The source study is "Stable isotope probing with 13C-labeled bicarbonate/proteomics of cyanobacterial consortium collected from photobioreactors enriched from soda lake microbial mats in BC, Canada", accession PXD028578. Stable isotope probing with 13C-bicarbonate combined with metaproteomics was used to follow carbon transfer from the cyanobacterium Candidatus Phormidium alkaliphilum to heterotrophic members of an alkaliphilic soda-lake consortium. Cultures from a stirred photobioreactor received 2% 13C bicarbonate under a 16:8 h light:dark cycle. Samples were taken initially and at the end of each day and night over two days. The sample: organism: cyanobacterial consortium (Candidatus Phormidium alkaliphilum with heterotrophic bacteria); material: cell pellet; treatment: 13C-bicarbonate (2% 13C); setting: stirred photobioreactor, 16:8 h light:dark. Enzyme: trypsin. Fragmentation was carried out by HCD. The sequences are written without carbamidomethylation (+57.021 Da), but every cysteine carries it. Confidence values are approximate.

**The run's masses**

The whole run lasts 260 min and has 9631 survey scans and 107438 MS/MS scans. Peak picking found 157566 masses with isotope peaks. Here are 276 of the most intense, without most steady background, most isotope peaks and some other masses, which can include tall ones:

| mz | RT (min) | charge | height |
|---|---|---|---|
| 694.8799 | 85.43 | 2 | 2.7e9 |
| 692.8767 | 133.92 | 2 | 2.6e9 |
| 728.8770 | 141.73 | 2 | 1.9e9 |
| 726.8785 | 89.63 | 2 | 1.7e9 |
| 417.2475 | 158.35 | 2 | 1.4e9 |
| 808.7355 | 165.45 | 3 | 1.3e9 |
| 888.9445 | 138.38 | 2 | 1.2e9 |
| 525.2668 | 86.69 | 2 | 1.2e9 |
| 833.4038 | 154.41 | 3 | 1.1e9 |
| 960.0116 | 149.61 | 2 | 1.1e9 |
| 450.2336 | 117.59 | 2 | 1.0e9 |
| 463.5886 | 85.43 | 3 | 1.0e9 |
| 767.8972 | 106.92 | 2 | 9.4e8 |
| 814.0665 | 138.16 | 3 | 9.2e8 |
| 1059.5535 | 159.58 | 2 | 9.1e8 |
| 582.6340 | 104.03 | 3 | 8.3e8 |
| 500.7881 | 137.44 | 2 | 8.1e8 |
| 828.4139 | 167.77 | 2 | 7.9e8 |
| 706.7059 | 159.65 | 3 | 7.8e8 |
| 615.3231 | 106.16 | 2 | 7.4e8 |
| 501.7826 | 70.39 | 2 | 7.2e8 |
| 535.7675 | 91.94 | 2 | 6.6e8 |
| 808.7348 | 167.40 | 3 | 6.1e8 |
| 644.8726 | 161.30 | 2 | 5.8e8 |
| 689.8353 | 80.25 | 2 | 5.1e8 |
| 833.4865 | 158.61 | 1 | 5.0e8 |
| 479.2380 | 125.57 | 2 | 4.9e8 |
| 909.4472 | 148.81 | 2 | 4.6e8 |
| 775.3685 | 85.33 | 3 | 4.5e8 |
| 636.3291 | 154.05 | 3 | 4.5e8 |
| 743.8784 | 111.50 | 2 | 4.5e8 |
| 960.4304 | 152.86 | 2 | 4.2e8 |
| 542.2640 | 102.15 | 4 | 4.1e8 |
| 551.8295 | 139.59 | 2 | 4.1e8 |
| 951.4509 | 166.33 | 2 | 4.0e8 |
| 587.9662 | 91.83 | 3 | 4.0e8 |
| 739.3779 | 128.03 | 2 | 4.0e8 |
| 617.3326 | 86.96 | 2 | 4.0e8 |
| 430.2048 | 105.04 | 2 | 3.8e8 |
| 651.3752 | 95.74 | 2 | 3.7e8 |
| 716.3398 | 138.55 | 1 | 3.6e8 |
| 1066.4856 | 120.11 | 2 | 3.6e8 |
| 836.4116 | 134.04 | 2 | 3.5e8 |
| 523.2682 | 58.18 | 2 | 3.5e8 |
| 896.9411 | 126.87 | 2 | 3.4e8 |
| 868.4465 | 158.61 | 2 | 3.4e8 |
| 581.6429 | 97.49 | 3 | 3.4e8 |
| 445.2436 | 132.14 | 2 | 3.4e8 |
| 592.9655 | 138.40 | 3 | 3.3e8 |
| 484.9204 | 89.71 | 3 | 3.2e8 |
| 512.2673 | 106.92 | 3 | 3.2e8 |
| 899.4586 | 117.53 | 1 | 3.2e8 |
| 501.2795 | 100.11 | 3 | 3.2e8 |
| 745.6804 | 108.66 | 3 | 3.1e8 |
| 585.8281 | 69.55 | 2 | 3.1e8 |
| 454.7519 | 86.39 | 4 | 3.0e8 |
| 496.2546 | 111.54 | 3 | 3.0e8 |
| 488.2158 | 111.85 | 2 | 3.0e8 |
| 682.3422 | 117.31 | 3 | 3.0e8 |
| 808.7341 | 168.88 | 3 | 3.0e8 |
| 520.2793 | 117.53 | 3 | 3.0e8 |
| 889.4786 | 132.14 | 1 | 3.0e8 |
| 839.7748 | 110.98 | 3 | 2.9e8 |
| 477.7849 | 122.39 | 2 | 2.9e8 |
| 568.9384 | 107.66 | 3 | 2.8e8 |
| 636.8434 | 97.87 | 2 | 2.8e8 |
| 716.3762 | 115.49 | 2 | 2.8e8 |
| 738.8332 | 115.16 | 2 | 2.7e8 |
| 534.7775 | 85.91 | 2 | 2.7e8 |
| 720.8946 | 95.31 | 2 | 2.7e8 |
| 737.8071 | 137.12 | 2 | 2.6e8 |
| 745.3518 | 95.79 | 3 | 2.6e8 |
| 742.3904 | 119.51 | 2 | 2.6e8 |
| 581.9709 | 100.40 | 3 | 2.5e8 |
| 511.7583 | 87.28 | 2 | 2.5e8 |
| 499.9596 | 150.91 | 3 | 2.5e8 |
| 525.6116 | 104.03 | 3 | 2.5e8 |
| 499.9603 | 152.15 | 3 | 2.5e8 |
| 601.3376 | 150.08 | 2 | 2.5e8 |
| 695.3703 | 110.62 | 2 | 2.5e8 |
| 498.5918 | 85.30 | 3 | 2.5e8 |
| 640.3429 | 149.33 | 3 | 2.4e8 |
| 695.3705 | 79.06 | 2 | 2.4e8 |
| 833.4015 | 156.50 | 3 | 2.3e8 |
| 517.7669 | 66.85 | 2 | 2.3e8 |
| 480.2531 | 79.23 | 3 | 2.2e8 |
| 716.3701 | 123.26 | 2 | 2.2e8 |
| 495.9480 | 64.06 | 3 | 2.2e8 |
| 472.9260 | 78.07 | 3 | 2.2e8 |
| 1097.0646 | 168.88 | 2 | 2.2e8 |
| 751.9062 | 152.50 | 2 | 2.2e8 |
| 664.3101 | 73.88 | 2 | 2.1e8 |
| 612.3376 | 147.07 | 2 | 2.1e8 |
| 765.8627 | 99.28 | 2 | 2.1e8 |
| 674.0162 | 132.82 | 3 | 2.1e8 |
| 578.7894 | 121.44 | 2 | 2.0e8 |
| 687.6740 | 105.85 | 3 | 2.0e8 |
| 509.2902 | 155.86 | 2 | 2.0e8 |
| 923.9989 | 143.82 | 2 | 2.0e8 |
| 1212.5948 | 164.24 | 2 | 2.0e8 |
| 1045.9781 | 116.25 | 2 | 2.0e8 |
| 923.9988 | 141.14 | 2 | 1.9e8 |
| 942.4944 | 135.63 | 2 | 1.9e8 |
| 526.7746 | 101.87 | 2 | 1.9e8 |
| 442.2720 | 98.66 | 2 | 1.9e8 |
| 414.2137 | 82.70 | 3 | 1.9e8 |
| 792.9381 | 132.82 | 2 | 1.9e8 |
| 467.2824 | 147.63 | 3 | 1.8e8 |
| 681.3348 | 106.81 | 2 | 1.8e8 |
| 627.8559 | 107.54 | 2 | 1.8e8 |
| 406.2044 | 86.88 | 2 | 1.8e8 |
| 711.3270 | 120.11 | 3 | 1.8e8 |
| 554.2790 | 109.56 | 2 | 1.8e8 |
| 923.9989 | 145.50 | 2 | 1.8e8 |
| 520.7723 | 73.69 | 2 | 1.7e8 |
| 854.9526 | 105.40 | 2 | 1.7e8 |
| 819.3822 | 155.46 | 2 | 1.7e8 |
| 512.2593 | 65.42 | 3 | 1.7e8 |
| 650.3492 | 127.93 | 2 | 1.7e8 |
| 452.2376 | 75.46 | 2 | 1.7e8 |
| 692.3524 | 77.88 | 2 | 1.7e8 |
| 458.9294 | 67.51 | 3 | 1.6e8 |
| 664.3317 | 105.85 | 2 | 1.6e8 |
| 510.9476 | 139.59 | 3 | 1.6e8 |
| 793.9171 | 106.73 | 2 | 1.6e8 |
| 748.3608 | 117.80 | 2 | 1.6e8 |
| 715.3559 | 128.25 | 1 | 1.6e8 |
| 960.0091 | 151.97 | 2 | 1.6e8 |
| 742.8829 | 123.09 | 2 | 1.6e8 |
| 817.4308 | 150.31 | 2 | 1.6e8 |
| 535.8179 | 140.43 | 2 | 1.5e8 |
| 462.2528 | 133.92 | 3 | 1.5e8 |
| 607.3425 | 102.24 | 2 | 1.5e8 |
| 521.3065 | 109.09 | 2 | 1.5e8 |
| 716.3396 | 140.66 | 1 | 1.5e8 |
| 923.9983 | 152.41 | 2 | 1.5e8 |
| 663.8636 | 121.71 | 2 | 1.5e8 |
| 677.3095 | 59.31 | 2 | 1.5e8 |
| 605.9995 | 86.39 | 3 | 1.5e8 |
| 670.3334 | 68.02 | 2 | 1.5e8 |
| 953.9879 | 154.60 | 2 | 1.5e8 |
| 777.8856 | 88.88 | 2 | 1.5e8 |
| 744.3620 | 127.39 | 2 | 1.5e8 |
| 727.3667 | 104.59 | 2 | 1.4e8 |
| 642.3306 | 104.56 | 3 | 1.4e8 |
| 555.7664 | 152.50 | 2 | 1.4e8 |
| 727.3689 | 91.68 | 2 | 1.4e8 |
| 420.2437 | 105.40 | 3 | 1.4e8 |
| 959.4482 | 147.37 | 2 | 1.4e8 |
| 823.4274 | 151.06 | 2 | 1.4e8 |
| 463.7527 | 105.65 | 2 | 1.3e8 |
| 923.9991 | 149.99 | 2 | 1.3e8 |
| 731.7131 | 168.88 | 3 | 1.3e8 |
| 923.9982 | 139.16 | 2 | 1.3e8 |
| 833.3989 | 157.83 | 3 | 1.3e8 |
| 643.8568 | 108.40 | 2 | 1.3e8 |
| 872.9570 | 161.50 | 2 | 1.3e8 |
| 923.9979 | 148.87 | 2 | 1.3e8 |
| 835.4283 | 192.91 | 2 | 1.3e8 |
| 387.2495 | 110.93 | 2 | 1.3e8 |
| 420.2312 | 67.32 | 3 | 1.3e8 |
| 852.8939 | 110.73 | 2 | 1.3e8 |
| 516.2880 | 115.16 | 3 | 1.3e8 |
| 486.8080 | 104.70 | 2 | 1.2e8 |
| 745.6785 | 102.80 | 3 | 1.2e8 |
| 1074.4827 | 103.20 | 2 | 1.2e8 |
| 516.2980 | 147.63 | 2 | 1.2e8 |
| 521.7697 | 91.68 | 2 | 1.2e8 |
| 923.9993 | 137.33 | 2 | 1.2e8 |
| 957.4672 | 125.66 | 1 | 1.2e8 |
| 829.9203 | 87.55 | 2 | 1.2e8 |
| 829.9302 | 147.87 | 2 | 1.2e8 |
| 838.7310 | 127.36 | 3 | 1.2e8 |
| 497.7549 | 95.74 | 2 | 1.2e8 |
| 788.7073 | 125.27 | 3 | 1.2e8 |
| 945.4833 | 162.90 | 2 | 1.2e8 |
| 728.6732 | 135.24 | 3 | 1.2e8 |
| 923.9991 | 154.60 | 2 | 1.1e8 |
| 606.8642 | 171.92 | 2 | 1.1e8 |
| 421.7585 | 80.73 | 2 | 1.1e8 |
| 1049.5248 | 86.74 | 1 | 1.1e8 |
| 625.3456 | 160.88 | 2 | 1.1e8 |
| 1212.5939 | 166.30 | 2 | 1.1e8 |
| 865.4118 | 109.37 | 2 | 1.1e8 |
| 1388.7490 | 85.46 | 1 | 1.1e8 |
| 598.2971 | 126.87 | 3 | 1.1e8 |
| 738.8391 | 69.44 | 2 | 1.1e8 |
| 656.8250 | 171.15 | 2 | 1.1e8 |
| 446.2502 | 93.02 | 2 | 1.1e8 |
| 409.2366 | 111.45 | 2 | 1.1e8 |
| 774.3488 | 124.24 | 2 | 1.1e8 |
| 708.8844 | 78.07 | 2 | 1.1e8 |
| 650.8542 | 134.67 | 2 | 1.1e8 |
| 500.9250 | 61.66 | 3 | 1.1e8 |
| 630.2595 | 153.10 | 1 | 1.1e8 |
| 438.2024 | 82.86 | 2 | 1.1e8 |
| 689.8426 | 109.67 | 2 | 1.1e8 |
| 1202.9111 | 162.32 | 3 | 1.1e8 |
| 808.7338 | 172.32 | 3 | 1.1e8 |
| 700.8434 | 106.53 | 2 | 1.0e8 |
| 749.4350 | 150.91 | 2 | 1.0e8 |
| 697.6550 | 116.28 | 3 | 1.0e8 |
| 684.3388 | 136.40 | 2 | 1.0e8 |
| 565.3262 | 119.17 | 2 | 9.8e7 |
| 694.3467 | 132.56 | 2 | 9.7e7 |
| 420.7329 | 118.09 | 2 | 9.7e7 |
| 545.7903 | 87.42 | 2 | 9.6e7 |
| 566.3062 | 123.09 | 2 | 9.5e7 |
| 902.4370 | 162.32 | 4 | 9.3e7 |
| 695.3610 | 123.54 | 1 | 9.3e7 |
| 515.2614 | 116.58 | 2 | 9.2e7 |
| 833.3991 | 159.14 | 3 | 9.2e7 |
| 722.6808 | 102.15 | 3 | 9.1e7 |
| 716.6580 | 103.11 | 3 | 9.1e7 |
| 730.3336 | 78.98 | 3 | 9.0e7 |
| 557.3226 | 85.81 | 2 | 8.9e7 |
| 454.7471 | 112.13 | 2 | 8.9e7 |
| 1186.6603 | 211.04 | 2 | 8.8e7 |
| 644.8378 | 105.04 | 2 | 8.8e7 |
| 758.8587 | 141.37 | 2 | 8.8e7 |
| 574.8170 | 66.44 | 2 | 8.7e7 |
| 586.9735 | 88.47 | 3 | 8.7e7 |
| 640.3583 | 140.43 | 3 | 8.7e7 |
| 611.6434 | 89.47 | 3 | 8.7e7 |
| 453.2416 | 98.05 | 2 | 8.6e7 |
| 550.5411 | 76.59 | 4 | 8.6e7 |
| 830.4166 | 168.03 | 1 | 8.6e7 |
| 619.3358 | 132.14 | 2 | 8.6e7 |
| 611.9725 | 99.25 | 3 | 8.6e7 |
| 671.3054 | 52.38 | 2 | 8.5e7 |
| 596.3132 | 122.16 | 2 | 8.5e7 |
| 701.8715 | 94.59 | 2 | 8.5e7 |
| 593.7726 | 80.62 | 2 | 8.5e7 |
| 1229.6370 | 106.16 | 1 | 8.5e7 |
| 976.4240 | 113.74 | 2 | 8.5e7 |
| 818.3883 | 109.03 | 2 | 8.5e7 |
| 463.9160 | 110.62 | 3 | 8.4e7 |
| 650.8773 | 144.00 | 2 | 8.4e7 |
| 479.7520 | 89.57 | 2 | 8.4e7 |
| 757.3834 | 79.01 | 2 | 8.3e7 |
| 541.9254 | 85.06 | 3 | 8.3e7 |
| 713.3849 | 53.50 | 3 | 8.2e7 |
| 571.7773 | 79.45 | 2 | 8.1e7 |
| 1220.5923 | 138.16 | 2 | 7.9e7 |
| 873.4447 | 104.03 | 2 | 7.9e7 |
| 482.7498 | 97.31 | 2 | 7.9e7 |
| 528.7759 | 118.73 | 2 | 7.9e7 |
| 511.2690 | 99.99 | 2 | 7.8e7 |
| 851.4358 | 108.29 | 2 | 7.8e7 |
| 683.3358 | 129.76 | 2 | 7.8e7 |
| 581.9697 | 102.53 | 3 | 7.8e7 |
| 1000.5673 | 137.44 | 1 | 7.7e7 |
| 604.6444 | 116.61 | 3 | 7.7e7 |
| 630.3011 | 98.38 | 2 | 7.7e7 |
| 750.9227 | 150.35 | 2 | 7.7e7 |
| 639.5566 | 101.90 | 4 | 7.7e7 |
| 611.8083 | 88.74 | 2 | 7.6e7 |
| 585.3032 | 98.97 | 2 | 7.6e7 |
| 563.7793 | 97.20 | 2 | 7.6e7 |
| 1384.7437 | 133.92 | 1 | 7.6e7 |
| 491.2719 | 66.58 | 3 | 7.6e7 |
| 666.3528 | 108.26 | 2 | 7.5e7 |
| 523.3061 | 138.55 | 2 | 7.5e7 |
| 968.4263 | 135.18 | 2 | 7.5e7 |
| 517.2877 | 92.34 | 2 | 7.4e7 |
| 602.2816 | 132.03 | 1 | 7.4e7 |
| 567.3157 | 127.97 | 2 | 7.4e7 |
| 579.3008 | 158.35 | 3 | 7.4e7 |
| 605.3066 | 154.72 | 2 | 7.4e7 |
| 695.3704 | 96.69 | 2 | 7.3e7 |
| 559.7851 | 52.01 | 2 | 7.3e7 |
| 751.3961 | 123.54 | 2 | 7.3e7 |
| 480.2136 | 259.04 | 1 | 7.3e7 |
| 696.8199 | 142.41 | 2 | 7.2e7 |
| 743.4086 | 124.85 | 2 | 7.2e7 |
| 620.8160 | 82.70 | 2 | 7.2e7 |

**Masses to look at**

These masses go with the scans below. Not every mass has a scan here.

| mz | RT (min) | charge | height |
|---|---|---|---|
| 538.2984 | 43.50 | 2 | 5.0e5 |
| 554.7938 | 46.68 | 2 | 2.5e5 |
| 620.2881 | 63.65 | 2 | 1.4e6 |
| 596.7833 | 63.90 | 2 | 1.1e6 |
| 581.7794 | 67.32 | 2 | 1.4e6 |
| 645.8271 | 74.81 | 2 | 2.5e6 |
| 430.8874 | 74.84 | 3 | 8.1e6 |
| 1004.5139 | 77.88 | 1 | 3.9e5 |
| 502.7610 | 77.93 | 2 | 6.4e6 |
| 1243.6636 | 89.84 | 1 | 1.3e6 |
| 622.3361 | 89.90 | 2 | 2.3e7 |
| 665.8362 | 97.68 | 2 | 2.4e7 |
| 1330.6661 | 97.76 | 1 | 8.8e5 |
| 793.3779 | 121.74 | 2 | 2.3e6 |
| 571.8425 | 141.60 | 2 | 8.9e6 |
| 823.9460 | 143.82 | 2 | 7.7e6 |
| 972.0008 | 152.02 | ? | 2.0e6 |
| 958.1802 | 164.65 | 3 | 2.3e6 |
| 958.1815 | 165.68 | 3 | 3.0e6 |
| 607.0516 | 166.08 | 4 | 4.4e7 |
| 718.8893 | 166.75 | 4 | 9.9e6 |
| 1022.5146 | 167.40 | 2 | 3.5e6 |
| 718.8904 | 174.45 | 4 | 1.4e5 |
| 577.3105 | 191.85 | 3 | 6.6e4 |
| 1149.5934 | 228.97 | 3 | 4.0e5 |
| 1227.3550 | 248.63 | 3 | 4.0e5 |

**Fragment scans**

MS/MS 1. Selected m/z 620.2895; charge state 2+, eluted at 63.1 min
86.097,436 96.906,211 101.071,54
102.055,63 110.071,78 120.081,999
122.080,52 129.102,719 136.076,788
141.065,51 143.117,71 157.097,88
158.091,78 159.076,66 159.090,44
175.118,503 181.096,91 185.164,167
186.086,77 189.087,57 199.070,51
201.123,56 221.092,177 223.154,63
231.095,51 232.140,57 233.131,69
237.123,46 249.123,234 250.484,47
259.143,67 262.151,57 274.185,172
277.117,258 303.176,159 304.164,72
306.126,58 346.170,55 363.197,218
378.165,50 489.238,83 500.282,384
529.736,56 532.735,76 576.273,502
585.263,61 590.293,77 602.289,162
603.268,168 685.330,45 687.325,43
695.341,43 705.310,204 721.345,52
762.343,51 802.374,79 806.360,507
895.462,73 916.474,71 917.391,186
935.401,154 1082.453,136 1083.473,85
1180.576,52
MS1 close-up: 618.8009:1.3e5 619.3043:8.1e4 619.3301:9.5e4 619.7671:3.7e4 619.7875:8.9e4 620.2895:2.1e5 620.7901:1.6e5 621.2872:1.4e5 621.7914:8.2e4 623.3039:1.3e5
Match: GVFETESGEQR selected as M+1
How sure: very high
Assigned peaks:
imm Q: 101.071
imm E: 102.055
imm F: 120.081
a2: 129.102
b2: 157.097
y1-NH3: 158.091
y1: 175.118
int ET: 231.095
int FE-CO: 249.123
int FE: 277.117
y2: 303.176
b3: 304.164
int FET: 378.165
y4: 489.238
y9-H2O^2: 532.735
y5: 576.273
y6: 705.310
y7: 806.360
y8-H2O: 917.391
y8: 935.401

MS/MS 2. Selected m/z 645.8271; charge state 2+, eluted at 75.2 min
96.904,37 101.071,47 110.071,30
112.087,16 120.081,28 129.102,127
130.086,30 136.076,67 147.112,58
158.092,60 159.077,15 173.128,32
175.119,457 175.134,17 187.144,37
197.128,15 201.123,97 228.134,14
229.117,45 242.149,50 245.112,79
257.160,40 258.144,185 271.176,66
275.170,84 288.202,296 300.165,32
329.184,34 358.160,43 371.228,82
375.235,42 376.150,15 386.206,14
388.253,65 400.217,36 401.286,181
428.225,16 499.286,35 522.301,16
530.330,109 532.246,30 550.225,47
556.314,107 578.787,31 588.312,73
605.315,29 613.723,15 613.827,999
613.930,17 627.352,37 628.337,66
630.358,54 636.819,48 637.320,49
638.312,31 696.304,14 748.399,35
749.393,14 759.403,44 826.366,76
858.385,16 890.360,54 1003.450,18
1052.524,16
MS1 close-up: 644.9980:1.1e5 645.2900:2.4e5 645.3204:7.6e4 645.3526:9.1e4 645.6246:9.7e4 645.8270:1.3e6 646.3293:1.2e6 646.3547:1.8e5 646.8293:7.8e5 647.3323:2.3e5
Match: DLM[Oxidation]REGGDIIR
How sure: very high
Assigned peaks:
imm R-NH3: 112.087
y1-NH3: 158.092
y1: 175.119
a2: 201.123
b2: 229.117
y2-NH3: 271.176
y2: 288.202
b3: 376.150
y3: 401.286
y4-NH3: 499.286
y5-NH3: 556.314
y10^2: 588.312
prec-CH4SO^2: 613.827
y6: 630.358
prec-H2O^2: 636.819
prec-H2O^2 M+1: 637.320
y7: 759.403
b8-CH4SO: 826.366
b8: 890.360
b9: 1003.450

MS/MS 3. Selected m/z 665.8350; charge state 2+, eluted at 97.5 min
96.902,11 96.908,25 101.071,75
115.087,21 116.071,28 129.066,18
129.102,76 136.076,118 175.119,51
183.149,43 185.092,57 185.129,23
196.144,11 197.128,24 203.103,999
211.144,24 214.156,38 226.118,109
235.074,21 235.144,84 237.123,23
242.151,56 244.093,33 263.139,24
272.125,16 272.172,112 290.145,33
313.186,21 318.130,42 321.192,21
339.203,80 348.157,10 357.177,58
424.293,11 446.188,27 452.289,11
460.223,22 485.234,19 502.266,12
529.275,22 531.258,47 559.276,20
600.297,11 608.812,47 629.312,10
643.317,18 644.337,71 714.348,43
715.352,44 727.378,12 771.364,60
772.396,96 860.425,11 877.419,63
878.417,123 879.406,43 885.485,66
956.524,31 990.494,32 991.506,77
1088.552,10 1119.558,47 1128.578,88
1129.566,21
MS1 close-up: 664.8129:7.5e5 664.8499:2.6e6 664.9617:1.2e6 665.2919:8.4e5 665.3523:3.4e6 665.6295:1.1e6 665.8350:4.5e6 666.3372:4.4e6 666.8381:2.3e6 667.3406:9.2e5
Match: MKEAALQIAGDPS
How sure: very high
Assigned peaks:
imm Q: 101.071
int AG: 129.066
y2-H2O: 185.092
int AL: 185.129
y2: 203.103
int LQ-CO: 214.156
int LQ: 242.151
int AGD: 244.093
int EAA: 272.125
int ALQ: 313.186
y3: 318.130
int IAGD: 357.177
y5: 446.188
b4: 460.223
b5: 531.258
y6: 559.276
b6: 644.337
b7: 772.396
b8: 885.485
b9: 956.524
b11: 1128.578

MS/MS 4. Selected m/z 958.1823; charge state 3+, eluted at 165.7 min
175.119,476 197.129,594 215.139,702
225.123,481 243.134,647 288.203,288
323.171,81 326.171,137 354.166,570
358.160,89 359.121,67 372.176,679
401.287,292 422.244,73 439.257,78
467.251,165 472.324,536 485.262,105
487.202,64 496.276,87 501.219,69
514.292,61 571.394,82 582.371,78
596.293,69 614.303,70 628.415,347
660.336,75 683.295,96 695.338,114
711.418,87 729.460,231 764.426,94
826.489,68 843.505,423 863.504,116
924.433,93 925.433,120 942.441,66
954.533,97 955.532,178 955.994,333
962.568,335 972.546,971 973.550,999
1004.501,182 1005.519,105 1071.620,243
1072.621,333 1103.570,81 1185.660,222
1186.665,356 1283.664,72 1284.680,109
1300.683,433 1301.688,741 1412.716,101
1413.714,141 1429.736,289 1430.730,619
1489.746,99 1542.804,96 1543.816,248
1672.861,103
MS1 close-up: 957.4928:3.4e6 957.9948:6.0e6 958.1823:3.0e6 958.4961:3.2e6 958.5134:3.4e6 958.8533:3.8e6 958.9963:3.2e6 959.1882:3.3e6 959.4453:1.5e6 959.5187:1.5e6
Match: AEITVLHVVPPQVSADLVSEKLEEGGR
How sure: high
Assigned peaks:
y1: 175.119
b5-H2O: 496.276
b5: 514.292
y6: 660.336
b7: 764.426
b8: 863.504
y18^2: 955.994
b9: 962.568
y9: 1004.501
y19^2: 1005.519
y10: 1103.570
y14: 1489.746

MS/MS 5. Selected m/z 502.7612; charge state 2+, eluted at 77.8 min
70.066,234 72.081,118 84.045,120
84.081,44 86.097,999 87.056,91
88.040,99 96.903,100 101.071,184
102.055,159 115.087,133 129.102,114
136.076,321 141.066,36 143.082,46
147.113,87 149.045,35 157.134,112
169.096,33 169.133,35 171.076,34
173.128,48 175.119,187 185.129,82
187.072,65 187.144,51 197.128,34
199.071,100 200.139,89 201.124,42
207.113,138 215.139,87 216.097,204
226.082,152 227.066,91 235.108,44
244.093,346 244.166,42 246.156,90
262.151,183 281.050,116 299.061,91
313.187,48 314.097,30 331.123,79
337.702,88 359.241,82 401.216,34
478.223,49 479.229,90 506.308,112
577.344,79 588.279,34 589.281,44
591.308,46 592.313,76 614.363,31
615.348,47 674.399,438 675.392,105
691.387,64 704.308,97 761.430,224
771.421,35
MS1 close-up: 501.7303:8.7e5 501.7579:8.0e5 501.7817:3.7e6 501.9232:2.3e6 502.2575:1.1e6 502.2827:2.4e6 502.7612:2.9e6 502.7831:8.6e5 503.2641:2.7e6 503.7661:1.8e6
Match: NESPAFIAR
How sure: very high
Assigned peaks:
imm P: 70.066
imm E-H2O: 84.045
imm L/I: 86.097
a1: 87.056
imm E: 102.055
int IA-CO: 157.134
int PA: 169.096
y1: 175.119
int IA: 185.129
a2: 216.097
b2-H2O: 226.082
b2-NH3: 227.066
b2: 244.093
y2: 246.156
b3-NH3: 314.097
b3: 331.123
y6^2: 337.702
y3: 359.241
y4: 506.308
y5: 577.344
y6: 674.399
y7: 761.430

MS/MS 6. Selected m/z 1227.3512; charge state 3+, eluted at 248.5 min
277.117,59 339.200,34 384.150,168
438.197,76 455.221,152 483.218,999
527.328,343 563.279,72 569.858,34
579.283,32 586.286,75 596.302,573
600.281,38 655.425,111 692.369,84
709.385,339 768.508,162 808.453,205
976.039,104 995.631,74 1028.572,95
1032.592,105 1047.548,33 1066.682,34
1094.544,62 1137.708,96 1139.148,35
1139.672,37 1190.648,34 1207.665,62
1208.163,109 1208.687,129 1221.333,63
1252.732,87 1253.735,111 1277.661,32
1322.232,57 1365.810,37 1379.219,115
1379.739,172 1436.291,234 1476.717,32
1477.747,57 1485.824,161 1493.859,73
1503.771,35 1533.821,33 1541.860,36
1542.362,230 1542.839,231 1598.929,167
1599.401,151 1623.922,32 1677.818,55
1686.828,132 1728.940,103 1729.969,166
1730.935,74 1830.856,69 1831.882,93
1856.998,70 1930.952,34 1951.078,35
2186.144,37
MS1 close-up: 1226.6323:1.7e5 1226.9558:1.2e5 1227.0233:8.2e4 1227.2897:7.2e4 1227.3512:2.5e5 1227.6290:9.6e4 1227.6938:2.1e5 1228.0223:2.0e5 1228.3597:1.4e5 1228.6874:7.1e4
Match: none found

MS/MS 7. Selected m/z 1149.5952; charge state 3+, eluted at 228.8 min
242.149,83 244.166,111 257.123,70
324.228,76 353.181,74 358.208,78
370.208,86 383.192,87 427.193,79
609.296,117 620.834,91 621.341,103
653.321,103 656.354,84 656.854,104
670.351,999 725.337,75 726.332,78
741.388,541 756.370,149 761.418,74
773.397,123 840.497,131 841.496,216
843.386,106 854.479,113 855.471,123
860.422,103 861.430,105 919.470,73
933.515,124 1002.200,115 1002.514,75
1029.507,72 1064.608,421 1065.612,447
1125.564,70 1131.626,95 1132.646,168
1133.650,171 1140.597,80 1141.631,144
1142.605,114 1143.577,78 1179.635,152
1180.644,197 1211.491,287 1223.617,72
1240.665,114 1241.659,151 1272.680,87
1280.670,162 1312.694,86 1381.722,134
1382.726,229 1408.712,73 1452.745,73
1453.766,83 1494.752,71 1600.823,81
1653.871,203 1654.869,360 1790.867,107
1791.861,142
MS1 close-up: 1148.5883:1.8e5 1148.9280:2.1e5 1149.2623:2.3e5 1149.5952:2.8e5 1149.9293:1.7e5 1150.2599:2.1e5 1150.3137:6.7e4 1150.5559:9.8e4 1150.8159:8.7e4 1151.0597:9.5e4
Match: QLQQQFSLALVAAFGEEFASTDPLLAPTNNPK selected as M+1
How sure: high
Assigned peaks:
b2: 242.149
y2: 244.166
int QQ: 257.123
int PLL: 324.228
b3-NH3: 353.181
y3: 358.208
b3: 370.208
int PTNN: 427.193
b5-NH3: 609.296
y6-NH3: 653.321
y6: 670.351
y7: 741.388
b6-NH3: 756.370
b6: 773.397
y8: 854.479
b7: 860.422
b7 M+1: 861.430
y10: 1064.608
y10 M+1: 1065.612
b10-NH3: 1140.597
prec-NH3^3: 1143.577
y11: 1179.635
y11 M+1: 1180.644

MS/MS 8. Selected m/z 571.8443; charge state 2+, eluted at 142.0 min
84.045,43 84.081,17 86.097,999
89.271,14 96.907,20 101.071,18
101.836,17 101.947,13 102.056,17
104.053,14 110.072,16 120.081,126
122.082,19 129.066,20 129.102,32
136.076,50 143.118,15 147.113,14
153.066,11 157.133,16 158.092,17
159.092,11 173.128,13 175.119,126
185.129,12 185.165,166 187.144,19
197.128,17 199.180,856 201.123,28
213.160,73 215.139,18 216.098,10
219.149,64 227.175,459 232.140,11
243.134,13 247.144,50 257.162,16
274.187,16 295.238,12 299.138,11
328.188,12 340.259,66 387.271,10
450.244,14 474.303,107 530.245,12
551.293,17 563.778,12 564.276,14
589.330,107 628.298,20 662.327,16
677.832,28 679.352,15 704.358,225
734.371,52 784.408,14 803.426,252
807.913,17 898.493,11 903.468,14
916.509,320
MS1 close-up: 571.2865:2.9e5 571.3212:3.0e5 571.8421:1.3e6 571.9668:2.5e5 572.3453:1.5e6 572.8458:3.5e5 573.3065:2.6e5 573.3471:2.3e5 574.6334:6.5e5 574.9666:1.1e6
Match: LIIVDDSIVR
How sure: high
Other candidates: IIIVDDSIVR (very low)
Mass alone cannot separate the I and L versions.
Assigned peaks for the first candidate:
imm L/I: 86.097
y1-NH3: 158.092
int SI-CO: 173.128
y1: 175.119
int IV-CO: 185.165
a2: 199.180
int SI: 201.123
int IV: 213.160
b2: 227.175
y2-NH3: 257.162
y2: 274.187
int IVD: 328.188
b3: 340.259
y3: 387.271
y8-NH3^2: 450.244
y4: 474.303
y5: 589.330
y6: 704.358
y7: 803.426
y8-H2O: 898.493
y8: 916.509

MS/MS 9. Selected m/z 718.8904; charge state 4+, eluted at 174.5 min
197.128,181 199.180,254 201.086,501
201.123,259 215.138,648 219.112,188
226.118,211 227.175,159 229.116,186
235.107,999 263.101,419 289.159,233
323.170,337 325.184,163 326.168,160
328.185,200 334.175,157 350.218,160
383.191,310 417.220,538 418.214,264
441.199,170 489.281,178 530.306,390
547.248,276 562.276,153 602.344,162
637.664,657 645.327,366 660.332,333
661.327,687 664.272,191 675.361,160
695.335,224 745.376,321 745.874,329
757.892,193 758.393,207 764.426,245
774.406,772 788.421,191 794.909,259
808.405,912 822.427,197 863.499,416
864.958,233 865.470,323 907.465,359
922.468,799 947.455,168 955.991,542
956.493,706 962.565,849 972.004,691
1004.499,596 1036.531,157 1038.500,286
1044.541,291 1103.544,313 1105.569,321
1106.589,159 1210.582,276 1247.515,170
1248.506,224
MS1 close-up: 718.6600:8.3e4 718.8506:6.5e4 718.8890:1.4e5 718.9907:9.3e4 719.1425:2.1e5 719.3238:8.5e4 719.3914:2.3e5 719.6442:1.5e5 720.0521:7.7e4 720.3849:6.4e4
The same neutral mass as scan 4, at another charge, but 9 min later. Recurring here: scan 4's b7, b8, b9, y6, y9 and y18^2.
Match: AEITVLHVVPPQVSADLVSEKLEEGGR
How sure: high
Assigned peaks:
b2: 201.086
y3: 289.159
int PPQ: 323.170
int PQV: 325.184
int DLV: 328.185
int VLH: 350.218
b10^2: 530.306
y5: 547.248
y18^3: 637.664
y6: 660.332
y14^2: 745.376
y14^2 M+1: 745.874
b7: 764.426
y7: 788.421
y15^2: 794.909
b8: 863.499
y17^2: 907.465
y18^2: 955.991
y18^2 M+1: 956.493
b9: 962.565
y9: 1004.499

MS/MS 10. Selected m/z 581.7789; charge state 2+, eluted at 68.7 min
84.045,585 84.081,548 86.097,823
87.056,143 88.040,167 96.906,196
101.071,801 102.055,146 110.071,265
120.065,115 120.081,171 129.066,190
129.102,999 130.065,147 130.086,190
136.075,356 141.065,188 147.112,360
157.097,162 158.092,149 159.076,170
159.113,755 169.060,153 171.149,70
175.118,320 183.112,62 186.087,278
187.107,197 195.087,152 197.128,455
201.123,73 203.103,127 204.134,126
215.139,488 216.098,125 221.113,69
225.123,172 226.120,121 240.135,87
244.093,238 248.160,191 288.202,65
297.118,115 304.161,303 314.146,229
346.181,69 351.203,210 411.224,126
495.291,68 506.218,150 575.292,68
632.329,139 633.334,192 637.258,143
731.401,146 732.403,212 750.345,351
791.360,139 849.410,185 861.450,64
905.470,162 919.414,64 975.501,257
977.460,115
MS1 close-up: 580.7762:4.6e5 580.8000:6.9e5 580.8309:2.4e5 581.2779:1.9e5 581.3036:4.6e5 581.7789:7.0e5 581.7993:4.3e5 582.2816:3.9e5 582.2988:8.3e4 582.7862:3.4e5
Match: no peptide assigned

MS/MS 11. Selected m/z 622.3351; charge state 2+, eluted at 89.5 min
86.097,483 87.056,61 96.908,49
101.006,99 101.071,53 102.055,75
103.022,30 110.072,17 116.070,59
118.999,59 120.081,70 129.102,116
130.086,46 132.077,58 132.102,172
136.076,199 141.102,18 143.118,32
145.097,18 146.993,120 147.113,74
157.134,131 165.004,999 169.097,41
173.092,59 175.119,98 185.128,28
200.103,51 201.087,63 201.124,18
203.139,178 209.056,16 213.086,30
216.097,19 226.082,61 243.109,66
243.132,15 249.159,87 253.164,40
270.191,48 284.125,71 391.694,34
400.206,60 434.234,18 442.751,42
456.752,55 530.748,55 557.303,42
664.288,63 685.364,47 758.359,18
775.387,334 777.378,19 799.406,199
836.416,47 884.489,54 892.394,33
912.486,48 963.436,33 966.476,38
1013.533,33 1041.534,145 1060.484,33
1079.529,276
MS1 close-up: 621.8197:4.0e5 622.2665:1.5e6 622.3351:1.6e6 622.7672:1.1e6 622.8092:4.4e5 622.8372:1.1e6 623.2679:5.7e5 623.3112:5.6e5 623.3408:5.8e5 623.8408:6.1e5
Match: IRTGEQNLEAI
How sure: very high
Assigned peaks:
imm L/I: 86.097
imm N: 87.056
imm Q: 101.071
imm E: 102.055
y1: 132.102
y2-H2O: 185.128
y2: 203.139
b2-NH3: 253.164
b2: 270.191
b7-NH3^2: 391.694
b7^2: 400.206
b8^2: 456.752
b5: 557.303
b6: 685.364
b7: 799.406
a8: 884.489
b8: 912.486
a9: 1013.533
b9: 1041.534

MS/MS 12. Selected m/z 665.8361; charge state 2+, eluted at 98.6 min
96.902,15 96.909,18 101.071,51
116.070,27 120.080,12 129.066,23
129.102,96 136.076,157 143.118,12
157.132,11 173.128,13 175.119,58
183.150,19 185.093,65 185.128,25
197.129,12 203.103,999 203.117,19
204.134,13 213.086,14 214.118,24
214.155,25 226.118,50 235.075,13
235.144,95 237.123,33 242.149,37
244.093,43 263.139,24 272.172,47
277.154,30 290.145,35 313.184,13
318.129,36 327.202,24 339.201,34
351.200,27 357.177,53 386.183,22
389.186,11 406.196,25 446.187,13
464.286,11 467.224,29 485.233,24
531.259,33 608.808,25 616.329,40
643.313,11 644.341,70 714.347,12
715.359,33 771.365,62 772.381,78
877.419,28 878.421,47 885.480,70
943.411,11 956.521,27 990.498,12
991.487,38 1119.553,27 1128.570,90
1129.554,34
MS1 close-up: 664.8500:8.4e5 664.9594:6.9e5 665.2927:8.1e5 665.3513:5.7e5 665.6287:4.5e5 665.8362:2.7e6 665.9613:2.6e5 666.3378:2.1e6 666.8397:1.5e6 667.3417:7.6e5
Same precursor as scan 3. Recurring here: that scan's b5, b6, b8, b9, b11, y2, y3 and y5.
Match: MKEAALQIAGDPS
How sure: very high
Assigned peaks:
imm Q: 101.071
int AG: 129.066
int AL-CO: 157.132
y2-H2O: 185.093
int AL: 185.128
y2: 203.103
int DP: 213.086
int LQ-CO: 214.155
int LQ: 242.149
int AGD: 244.093
int ALQ: 313.184
y3: 318.129
int IAGD: 357.177
b3: 389.186
y5: 446.187
b5: 531.259
b6: 644.341
b8: 885.480
b9: 956.521
b11: 1128.570

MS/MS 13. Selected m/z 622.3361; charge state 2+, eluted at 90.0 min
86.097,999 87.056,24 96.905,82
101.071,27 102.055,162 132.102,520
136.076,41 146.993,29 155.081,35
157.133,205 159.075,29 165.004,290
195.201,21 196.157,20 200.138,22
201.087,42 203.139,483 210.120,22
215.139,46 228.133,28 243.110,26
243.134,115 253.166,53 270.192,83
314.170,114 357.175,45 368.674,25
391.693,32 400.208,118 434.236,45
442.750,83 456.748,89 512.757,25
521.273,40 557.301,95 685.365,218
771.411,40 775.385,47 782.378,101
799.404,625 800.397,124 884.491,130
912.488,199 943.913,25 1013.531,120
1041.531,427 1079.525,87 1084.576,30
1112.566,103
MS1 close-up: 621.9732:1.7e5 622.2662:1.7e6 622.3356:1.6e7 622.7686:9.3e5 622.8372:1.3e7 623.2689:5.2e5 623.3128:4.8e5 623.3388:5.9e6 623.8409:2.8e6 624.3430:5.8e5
The same precursor as scan 11. The peaks in common include that scan's b6, b7, b7^2, b8, b8^2, b9, y1 and y2.
Match: IRTGEQNLEAI
How sure: very high
Assigned peaks:
imm L/I: 86.097
imm N: 87.056
imm Q: 101.071
imm E: 102.055
y1: 132.102
int TG: 159.075
int NL-CO: 200.138
int EA: 201.087
y2: 203.139
int LE-CO: 215.139
int NL: 228.133
int QN: 243.110
int LE: 243.134
b2-NH3: 253.166
b2: 270.192
y3-H2O: 314.170
int NLE: 357.175
b7-NH3^2: 391.693
b7^2: 400.208
b8^2: 456.748
b9-NH3^2: 512.757
b9^2: 521.273
b5: 557.301
b6: 685.365
a7: 771.411
b7-NH3: 782.378
b7: 799.404
a8: 884.491
b8: 912.488
a9: 1013.531
b9: 1041.531
a10: 1084.576
b10: 1112.566

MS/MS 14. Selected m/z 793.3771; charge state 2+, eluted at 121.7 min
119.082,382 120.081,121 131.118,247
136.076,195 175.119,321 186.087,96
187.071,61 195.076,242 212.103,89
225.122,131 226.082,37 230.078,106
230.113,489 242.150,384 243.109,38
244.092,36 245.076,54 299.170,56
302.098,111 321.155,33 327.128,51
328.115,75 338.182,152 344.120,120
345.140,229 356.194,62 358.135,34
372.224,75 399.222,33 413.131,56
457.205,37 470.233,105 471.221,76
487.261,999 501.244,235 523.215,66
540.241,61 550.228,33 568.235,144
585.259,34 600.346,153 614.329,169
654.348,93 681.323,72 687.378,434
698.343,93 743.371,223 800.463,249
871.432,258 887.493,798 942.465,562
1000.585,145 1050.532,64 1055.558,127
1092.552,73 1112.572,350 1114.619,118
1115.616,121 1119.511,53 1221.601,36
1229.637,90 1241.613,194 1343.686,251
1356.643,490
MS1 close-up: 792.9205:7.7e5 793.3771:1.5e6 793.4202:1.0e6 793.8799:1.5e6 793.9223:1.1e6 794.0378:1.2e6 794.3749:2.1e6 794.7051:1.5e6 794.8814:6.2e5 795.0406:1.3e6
Match: TQDEGLAQELYYR
How sure: very high
Assigned peaks:
imm Y: 136.076
y1: 175.119
b2-H2O: 212.103
b2: 230.113
int DEG: 302.098
y2-NH3: 321.155
b3-H2O: 327.128
b3-NH3: 328.115
y2: 338.182
b3: 345.140
y3: 501.244
y4: 614.329
y5: 743.371
y6: 871.432
y7: 942.465
y8: 1055.558
y9: 1112.572
y10: 1241.613
y11: 1356.643
Likely also present: LQNDNISLSLPSQR (2+), giving b2 242.150, b3 356.194, b4 471.221, y4 487.261, b5 585.259, y5 600.346, y6 687.378, b6 698.343, y7 800.463, y8 887.493, y10 1114.619, y12 1343.686

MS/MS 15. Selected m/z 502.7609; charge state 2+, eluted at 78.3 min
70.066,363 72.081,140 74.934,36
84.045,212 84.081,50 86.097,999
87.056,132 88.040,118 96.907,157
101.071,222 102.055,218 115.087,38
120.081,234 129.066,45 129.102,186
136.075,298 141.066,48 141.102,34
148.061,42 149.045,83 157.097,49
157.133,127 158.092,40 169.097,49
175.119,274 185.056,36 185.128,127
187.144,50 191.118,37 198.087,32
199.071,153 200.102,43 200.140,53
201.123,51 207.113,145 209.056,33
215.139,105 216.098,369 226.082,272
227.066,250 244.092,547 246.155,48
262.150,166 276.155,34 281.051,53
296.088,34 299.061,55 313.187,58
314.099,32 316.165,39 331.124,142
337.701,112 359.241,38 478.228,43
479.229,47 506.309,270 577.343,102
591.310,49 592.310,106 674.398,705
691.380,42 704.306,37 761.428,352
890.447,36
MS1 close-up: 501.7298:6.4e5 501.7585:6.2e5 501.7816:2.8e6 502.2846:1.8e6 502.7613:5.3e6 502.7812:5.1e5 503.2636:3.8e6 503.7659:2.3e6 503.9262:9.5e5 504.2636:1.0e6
Same precursor as scan 5. The peaks in common include scan 5's y1, y2, y3, y4, y5, y6, y6^2 and y7.
Match: NESPAFIAR
How sure: very high
Assigned peaks:
imm P: 70.066
imm E-H2O: 84.045
imm L/I: 86.097
a1: 87.056
imm E: 102.055
imm F: 120.081
int PA-CO: 141.102
int IA-CO: 157.133
y1-NH3: 158.092
int PA: 169.097
y1: 175.119
int IA: 185.128
a2: 216.098
b2-H2O: 226.082
b2-NH3: 227.066
b2: 244.092
y2: 246.155
b3-NH3: 314.099
int PAF: 316.165
b3: 331.124
y6^2: 337.701
y3: 359.241
y4: 506.309
y5: 577.343
y6: 674.398
y7: 761.428

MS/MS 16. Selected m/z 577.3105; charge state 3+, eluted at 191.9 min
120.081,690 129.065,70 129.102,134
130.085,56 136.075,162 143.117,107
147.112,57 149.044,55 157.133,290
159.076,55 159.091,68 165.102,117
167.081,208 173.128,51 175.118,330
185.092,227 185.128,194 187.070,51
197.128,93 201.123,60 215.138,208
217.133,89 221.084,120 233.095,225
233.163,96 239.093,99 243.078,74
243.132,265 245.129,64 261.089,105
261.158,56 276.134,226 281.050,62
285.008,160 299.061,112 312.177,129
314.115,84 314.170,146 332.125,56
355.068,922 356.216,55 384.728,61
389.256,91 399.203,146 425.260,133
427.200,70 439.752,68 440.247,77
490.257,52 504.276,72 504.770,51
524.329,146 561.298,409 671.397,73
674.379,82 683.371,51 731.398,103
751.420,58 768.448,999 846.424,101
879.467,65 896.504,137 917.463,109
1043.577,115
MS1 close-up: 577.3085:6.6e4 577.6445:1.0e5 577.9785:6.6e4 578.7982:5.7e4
Match: EMAIELFQPFVIHR
How sure: very high
Assigned peaks:
imm F: 120.081
y1: 175.118
a2: 233.095
b2-H2O: 243.078
b2: 261.089
y2: 312.177
b3-H2O: 314.115
int AIE: 314.170
b3: 332.125
int IEL: 356.216
y6^2: 384.728
y3: 425.260
b4-H2O: 427.200
y7-NH3^2: 440.247
y4: 524.329
y5: 671.397
y6-NH3: 751.420
y6: 768.448
y7: 896.504
y8: 1043.577

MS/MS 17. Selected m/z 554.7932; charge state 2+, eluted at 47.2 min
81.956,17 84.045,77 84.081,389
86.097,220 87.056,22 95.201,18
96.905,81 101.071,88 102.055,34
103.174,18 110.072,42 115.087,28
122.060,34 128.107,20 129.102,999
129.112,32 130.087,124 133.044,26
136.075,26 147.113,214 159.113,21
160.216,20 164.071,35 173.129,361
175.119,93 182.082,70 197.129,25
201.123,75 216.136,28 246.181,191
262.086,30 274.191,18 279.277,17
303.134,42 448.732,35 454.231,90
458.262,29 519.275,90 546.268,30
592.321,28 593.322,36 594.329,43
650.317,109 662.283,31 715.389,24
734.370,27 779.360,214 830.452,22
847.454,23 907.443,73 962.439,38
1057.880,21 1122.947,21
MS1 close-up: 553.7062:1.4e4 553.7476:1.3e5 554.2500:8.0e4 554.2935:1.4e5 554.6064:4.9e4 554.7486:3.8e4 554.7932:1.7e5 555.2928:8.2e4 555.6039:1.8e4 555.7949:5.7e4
Match: SLKEMSGEVK selected as M+1
How sure: very high
Assigned peaks:
imm E-H2O: 84.045
imm K-NH3: 84.081
imm L/I: 86.097
imm E: 102.055
y1-H2O: 129.102
y1-NH3: 130.087
y1: 147.113
a2: 173.129
b2: 201.123
y2: 246.181
y8^2: 454.231
b4: 458.262
y5: 519.275
y6: 650.317
y7: 779.360

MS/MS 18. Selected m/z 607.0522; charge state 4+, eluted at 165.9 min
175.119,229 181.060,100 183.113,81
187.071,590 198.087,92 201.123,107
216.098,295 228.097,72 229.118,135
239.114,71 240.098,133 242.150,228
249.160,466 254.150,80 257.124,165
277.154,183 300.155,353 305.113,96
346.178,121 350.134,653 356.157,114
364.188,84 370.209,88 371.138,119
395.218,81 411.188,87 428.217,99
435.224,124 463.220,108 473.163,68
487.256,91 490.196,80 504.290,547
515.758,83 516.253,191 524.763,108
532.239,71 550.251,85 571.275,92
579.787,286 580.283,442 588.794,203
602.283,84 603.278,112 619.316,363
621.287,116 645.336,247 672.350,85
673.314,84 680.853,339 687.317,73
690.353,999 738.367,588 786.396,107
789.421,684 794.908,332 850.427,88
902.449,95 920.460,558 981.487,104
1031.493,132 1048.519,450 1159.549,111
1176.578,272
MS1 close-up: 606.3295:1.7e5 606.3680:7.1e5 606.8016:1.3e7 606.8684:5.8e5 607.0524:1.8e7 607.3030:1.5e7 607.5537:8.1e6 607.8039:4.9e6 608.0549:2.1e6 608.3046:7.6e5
Match: unassigned

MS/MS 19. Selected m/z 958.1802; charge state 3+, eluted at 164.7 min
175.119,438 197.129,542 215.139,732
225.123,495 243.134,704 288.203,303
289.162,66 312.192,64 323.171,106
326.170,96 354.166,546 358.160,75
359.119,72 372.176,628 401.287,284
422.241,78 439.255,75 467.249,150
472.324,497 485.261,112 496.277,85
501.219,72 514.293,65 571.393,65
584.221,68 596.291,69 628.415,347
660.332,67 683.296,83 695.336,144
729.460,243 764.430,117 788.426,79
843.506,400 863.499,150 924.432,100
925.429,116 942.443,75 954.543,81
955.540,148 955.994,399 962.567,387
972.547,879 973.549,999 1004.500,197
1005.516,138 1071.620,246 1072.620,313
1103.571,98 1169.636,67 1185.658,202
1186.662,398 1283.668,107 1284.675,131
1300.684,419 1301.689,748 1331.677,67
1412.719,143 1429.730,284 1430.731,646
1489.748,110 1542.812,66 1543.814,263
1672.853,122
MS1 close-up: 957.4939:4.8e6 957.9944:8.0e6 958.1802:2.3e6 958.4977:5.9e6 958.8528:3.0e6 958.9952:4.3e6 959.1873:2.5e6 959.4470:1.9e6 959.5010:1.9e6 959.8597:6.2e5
Same precursor as scan 4. Shared peaks include that scan's b8, b9, y1, y6, y9, y10, y14 and y18^2.
Match: AEITVLHVVPPQVSADLVSEKLEEGGR
How sure: high
Assigned peaks:
y1: 175.119
y3: 289.162
b5-H2O: 496.277
y6: 660.332
b7: 764.430
y7: 788.426
b8: 863.499
y18^2: 955.994
b9: 962.567
y9: 1004.500
y10: 1103.571
y12: 1331.677
y14: 1489.748

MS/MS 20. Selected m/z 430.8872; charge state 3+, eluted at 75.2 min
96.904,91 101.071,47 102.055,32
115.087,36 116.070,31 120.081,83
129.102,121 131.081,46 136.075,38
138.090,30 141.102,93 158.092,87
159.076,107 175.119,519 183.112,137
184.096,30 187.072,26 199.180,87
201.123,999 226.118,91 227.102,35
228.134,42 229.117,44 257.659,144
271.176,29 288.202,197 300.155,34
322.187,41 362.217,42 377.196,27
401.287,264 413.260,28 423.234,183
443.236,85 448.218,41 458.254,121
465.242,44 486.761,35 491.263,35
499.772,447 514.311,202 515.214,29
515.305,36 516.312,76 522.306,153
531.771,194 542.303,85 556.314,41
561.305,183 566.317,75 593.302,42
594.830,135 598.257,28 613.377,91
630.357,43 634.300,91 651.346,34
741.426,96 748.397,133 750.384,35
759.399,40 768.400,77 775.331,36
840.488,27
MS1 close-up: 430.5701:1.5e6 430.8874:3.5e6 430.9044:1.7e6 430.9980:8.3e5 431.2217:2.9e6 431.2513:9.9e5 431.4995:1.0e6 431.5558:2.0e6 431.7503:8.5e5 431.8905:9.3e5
The same neutral mass as scan 2, at another charge and at about the same time. The peaks in common include scan 2's b2, y1, y2, y3, y6 and y7.
Match: DLM[Oxidation]REGGDIIR
How sure: very high
Assigned peaks:
imm E: 102.055
y1-NH3: 158.092
int EG-CO: 159.076
y1: 175.119
int EG: 187.072
a2: 201.123
b2: 229.117
y2-NH3: 271.176
y2: 288.202
y3: 401.287
y8^2: 458.254
y9-CH4SO^2: 499.772
y4: 516.312
y9^2: 531.771
y6: 630.357
y7: 759.399
b7: 775.331

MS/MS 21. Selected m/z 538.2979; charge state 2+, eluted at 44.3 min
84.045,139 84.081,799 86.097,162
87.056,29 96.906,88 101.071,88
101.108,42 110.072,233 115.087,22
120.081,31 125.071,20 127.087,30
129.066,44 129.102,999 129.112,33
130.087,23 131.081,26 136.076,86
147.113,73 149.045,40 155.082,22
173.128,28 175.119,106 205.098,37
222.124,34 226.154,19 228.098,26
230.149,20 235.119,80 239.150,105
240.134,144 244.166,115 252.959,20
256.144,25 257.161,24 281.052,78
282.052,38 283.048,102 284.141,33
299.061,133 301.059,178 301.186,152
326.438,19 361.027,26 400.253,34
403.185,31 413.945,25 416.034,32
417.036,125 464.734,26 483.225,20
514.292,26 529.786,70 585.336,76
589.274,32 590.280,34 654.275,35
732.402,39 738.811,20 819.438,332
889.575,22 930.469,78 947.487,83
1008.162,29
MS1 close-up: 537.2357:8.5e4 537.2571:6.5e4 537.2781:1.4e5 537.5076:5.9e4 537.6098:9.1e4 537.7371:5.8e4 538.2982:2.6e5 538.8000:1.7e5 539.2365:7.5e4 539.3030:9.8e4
Match: KQSFANVGPK
How sure: very high
Assigned peaks:
imm Q-NH3: 84.045
imm K-NH3: 84.081
imm N: 87.056
imm Q: 101.071
a1: 101.108
imm F: 120.081
y1-H2O: 129.102
y1-NH3: 130.087
y1: 147.113
y2-H2O: 226.154
b2-H2O: 239.150
b2-NH3: 240.134
y2: 244.166
b2: 257.161
y3: 301.186
y4: 400.253
y5: 514.292
prec-NH3^2: 529.786
y6: 585.336
y7: 732.402
y8: 819.438
y9-NH3: 930.469
y9: 947.487

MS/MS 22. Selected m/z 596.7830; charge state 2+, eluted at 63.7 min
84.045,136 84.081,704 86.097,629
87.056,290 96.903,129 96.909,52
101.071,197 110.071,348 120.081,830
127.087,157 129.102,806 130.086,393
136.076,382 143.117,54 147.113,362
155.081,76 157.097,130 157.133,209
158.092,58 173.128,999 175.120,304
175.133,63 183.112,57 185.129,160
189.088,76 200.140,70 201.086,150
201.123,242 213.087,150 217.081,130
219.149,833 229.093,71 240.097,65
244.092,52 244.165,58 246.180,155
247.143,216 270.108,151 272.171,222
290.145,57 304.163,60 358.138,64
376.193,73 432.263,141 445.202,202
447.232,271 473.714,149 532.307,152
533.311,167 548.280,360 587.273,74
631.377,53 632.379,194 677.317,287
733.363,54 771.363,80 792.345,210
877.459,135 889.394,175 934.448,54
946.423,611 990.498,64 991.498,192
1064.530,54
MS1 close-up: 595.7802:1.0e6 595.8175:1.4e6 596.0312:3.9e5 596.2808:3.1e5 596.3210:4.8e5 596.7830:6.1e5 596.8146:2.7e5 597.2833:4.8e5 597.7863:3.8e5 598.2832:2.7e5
Match: VFGPDETASNR
How sure: very high
Assigned peaks:
imm E-H2O: 84.045
imm N: 87.056
imm F: 120.081
y1-NH3: 158.092
y1: 175.120
a2: 219.149
b2: 247.143
int GPD: 270.108
b3: 304.163
y3: 376.193
y8^2: 445.202
y4: 447.232
y9^2: 473.714
y5: 548.280
y6: 677.317
y7: 792.345
y8: 889.394
y9: 946.423

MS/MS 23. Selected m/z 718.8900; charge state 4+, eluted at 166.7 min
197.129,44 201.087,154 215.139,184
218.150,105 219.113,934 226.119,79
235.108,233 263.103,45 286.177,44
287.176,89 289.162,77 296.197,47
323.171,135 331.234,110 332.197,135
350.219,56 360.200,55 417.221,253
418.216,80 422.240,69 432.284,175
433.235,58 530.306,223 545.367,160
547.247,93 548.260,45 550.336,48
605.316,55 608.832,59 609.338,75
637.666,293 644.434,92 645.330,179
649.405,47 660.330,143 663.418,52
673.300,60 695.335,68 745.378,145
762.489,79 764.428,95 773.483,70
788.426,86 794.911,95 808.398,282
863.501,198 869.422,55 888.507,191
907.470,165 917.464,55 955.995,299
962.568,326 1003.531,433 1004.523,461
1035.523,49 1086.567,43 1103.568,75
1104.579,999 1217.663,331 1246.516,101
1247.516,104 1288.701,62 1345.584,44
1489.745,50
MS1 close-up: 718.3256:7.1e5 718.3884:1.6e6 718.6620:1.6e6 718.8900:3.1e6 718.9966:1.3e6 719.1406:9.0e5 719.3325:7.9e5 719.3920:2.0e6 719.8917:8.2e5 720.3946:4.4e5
The same precursor as scan 9, but 8 min earlier. Recurring here: scan 9's y5, y6, y7, y14^2, y15^2, y17^2, y18^2 and y18^3.
Match: AEITVLHVVPPQVSADLVSEKLEEGGR
How sure: very high
Assigned peaks:
b2: 201.087
a3: 286.177
y3: 289.162
int VVP: 296.197
int PPQ: 323.171
int VLH: 350.219
int VPPQ: 422.240
y5: 547.247
y17^3: 605.316
y11^2: 608.832
y11^2 M+1: 609.338
y18^3: 637.666
y6: 660.330
y14^2: 745.378
b7: 764.428
y7: 788.426
y15^2: 794.911
b8: 863.501
y17^2: 907.470
y8: 917.464
y18^2: 955.995
b9: 962.568
y10: 1103.568
y14: 1489.745
Likely also present: FAITDDEVLTLAK (2+), giving y2 218.150, b2 219.113, y3 331.234, b3 332.197, y4 432.284, y5 545.367, y6 644.434, y8 888.507, y9 1003.531, y10 1104.579, y11 1217.663, y12 1288.701

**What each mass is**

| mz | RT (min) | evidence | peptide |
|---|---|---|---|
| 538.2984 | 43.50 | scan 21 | KQSFANVGPK |
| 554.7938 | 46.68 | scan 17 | SLKEMSGEVK selected as M+1 |
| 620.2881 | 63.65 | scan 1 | GVFETESGEQR selected as M+1 |
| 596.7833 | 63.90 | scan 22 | VFGPDETASNR |
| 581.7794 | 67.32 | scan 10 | unknown |
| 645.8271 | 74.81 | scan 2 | DLM[Oxidation]REGGDIIR |
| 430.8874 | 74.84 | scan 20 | DLM[Oxidation]REGGDIIR |
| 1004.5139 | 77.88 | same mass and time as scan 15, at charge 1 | NESPAFIAR |
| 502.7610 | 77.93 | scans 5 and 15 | NESPAFIAR |
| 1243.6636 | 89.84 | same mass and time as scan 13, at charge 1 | IRTGEQNLEAI |
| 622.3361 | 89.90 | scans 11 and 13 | IRTGEQNLEAI |
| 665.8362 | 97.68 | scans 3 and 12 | MKEAALQIAGDPS |
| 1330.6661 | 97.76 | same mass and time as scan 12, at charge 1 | MKEAALQIAGDPS |
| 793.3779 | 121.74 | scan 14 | TQDEGLAQELYYR |
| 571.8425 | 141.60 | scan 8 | LIIVDDSIVR |
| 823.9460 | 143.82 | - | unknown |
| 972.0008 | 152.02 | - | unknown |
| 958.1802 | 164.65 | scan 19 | AEITVLHVVPPQVSADLVSEKLEEGGR |
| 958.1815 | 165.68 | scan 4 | AEITVLHVVPPQVSADLVSEKLEEGGR |
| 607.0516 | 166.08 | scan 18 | unknown |
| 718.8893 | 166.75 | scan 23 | AEITVLHVVPPQVSADLVSEKLEEGGR |
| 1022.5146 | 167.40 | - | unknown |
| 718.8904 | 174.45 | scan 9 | AEITVLHVVPPQVSADLVSEKLEEGGR |
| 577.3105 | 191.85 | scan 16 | EMAIELFQPFVIHR |
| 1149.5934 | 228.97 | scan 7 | QLQQQFSLALVAAFGEEFASTDPLLAPTNNPK selected as M+1 |
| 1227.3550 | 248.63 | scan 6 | unknown |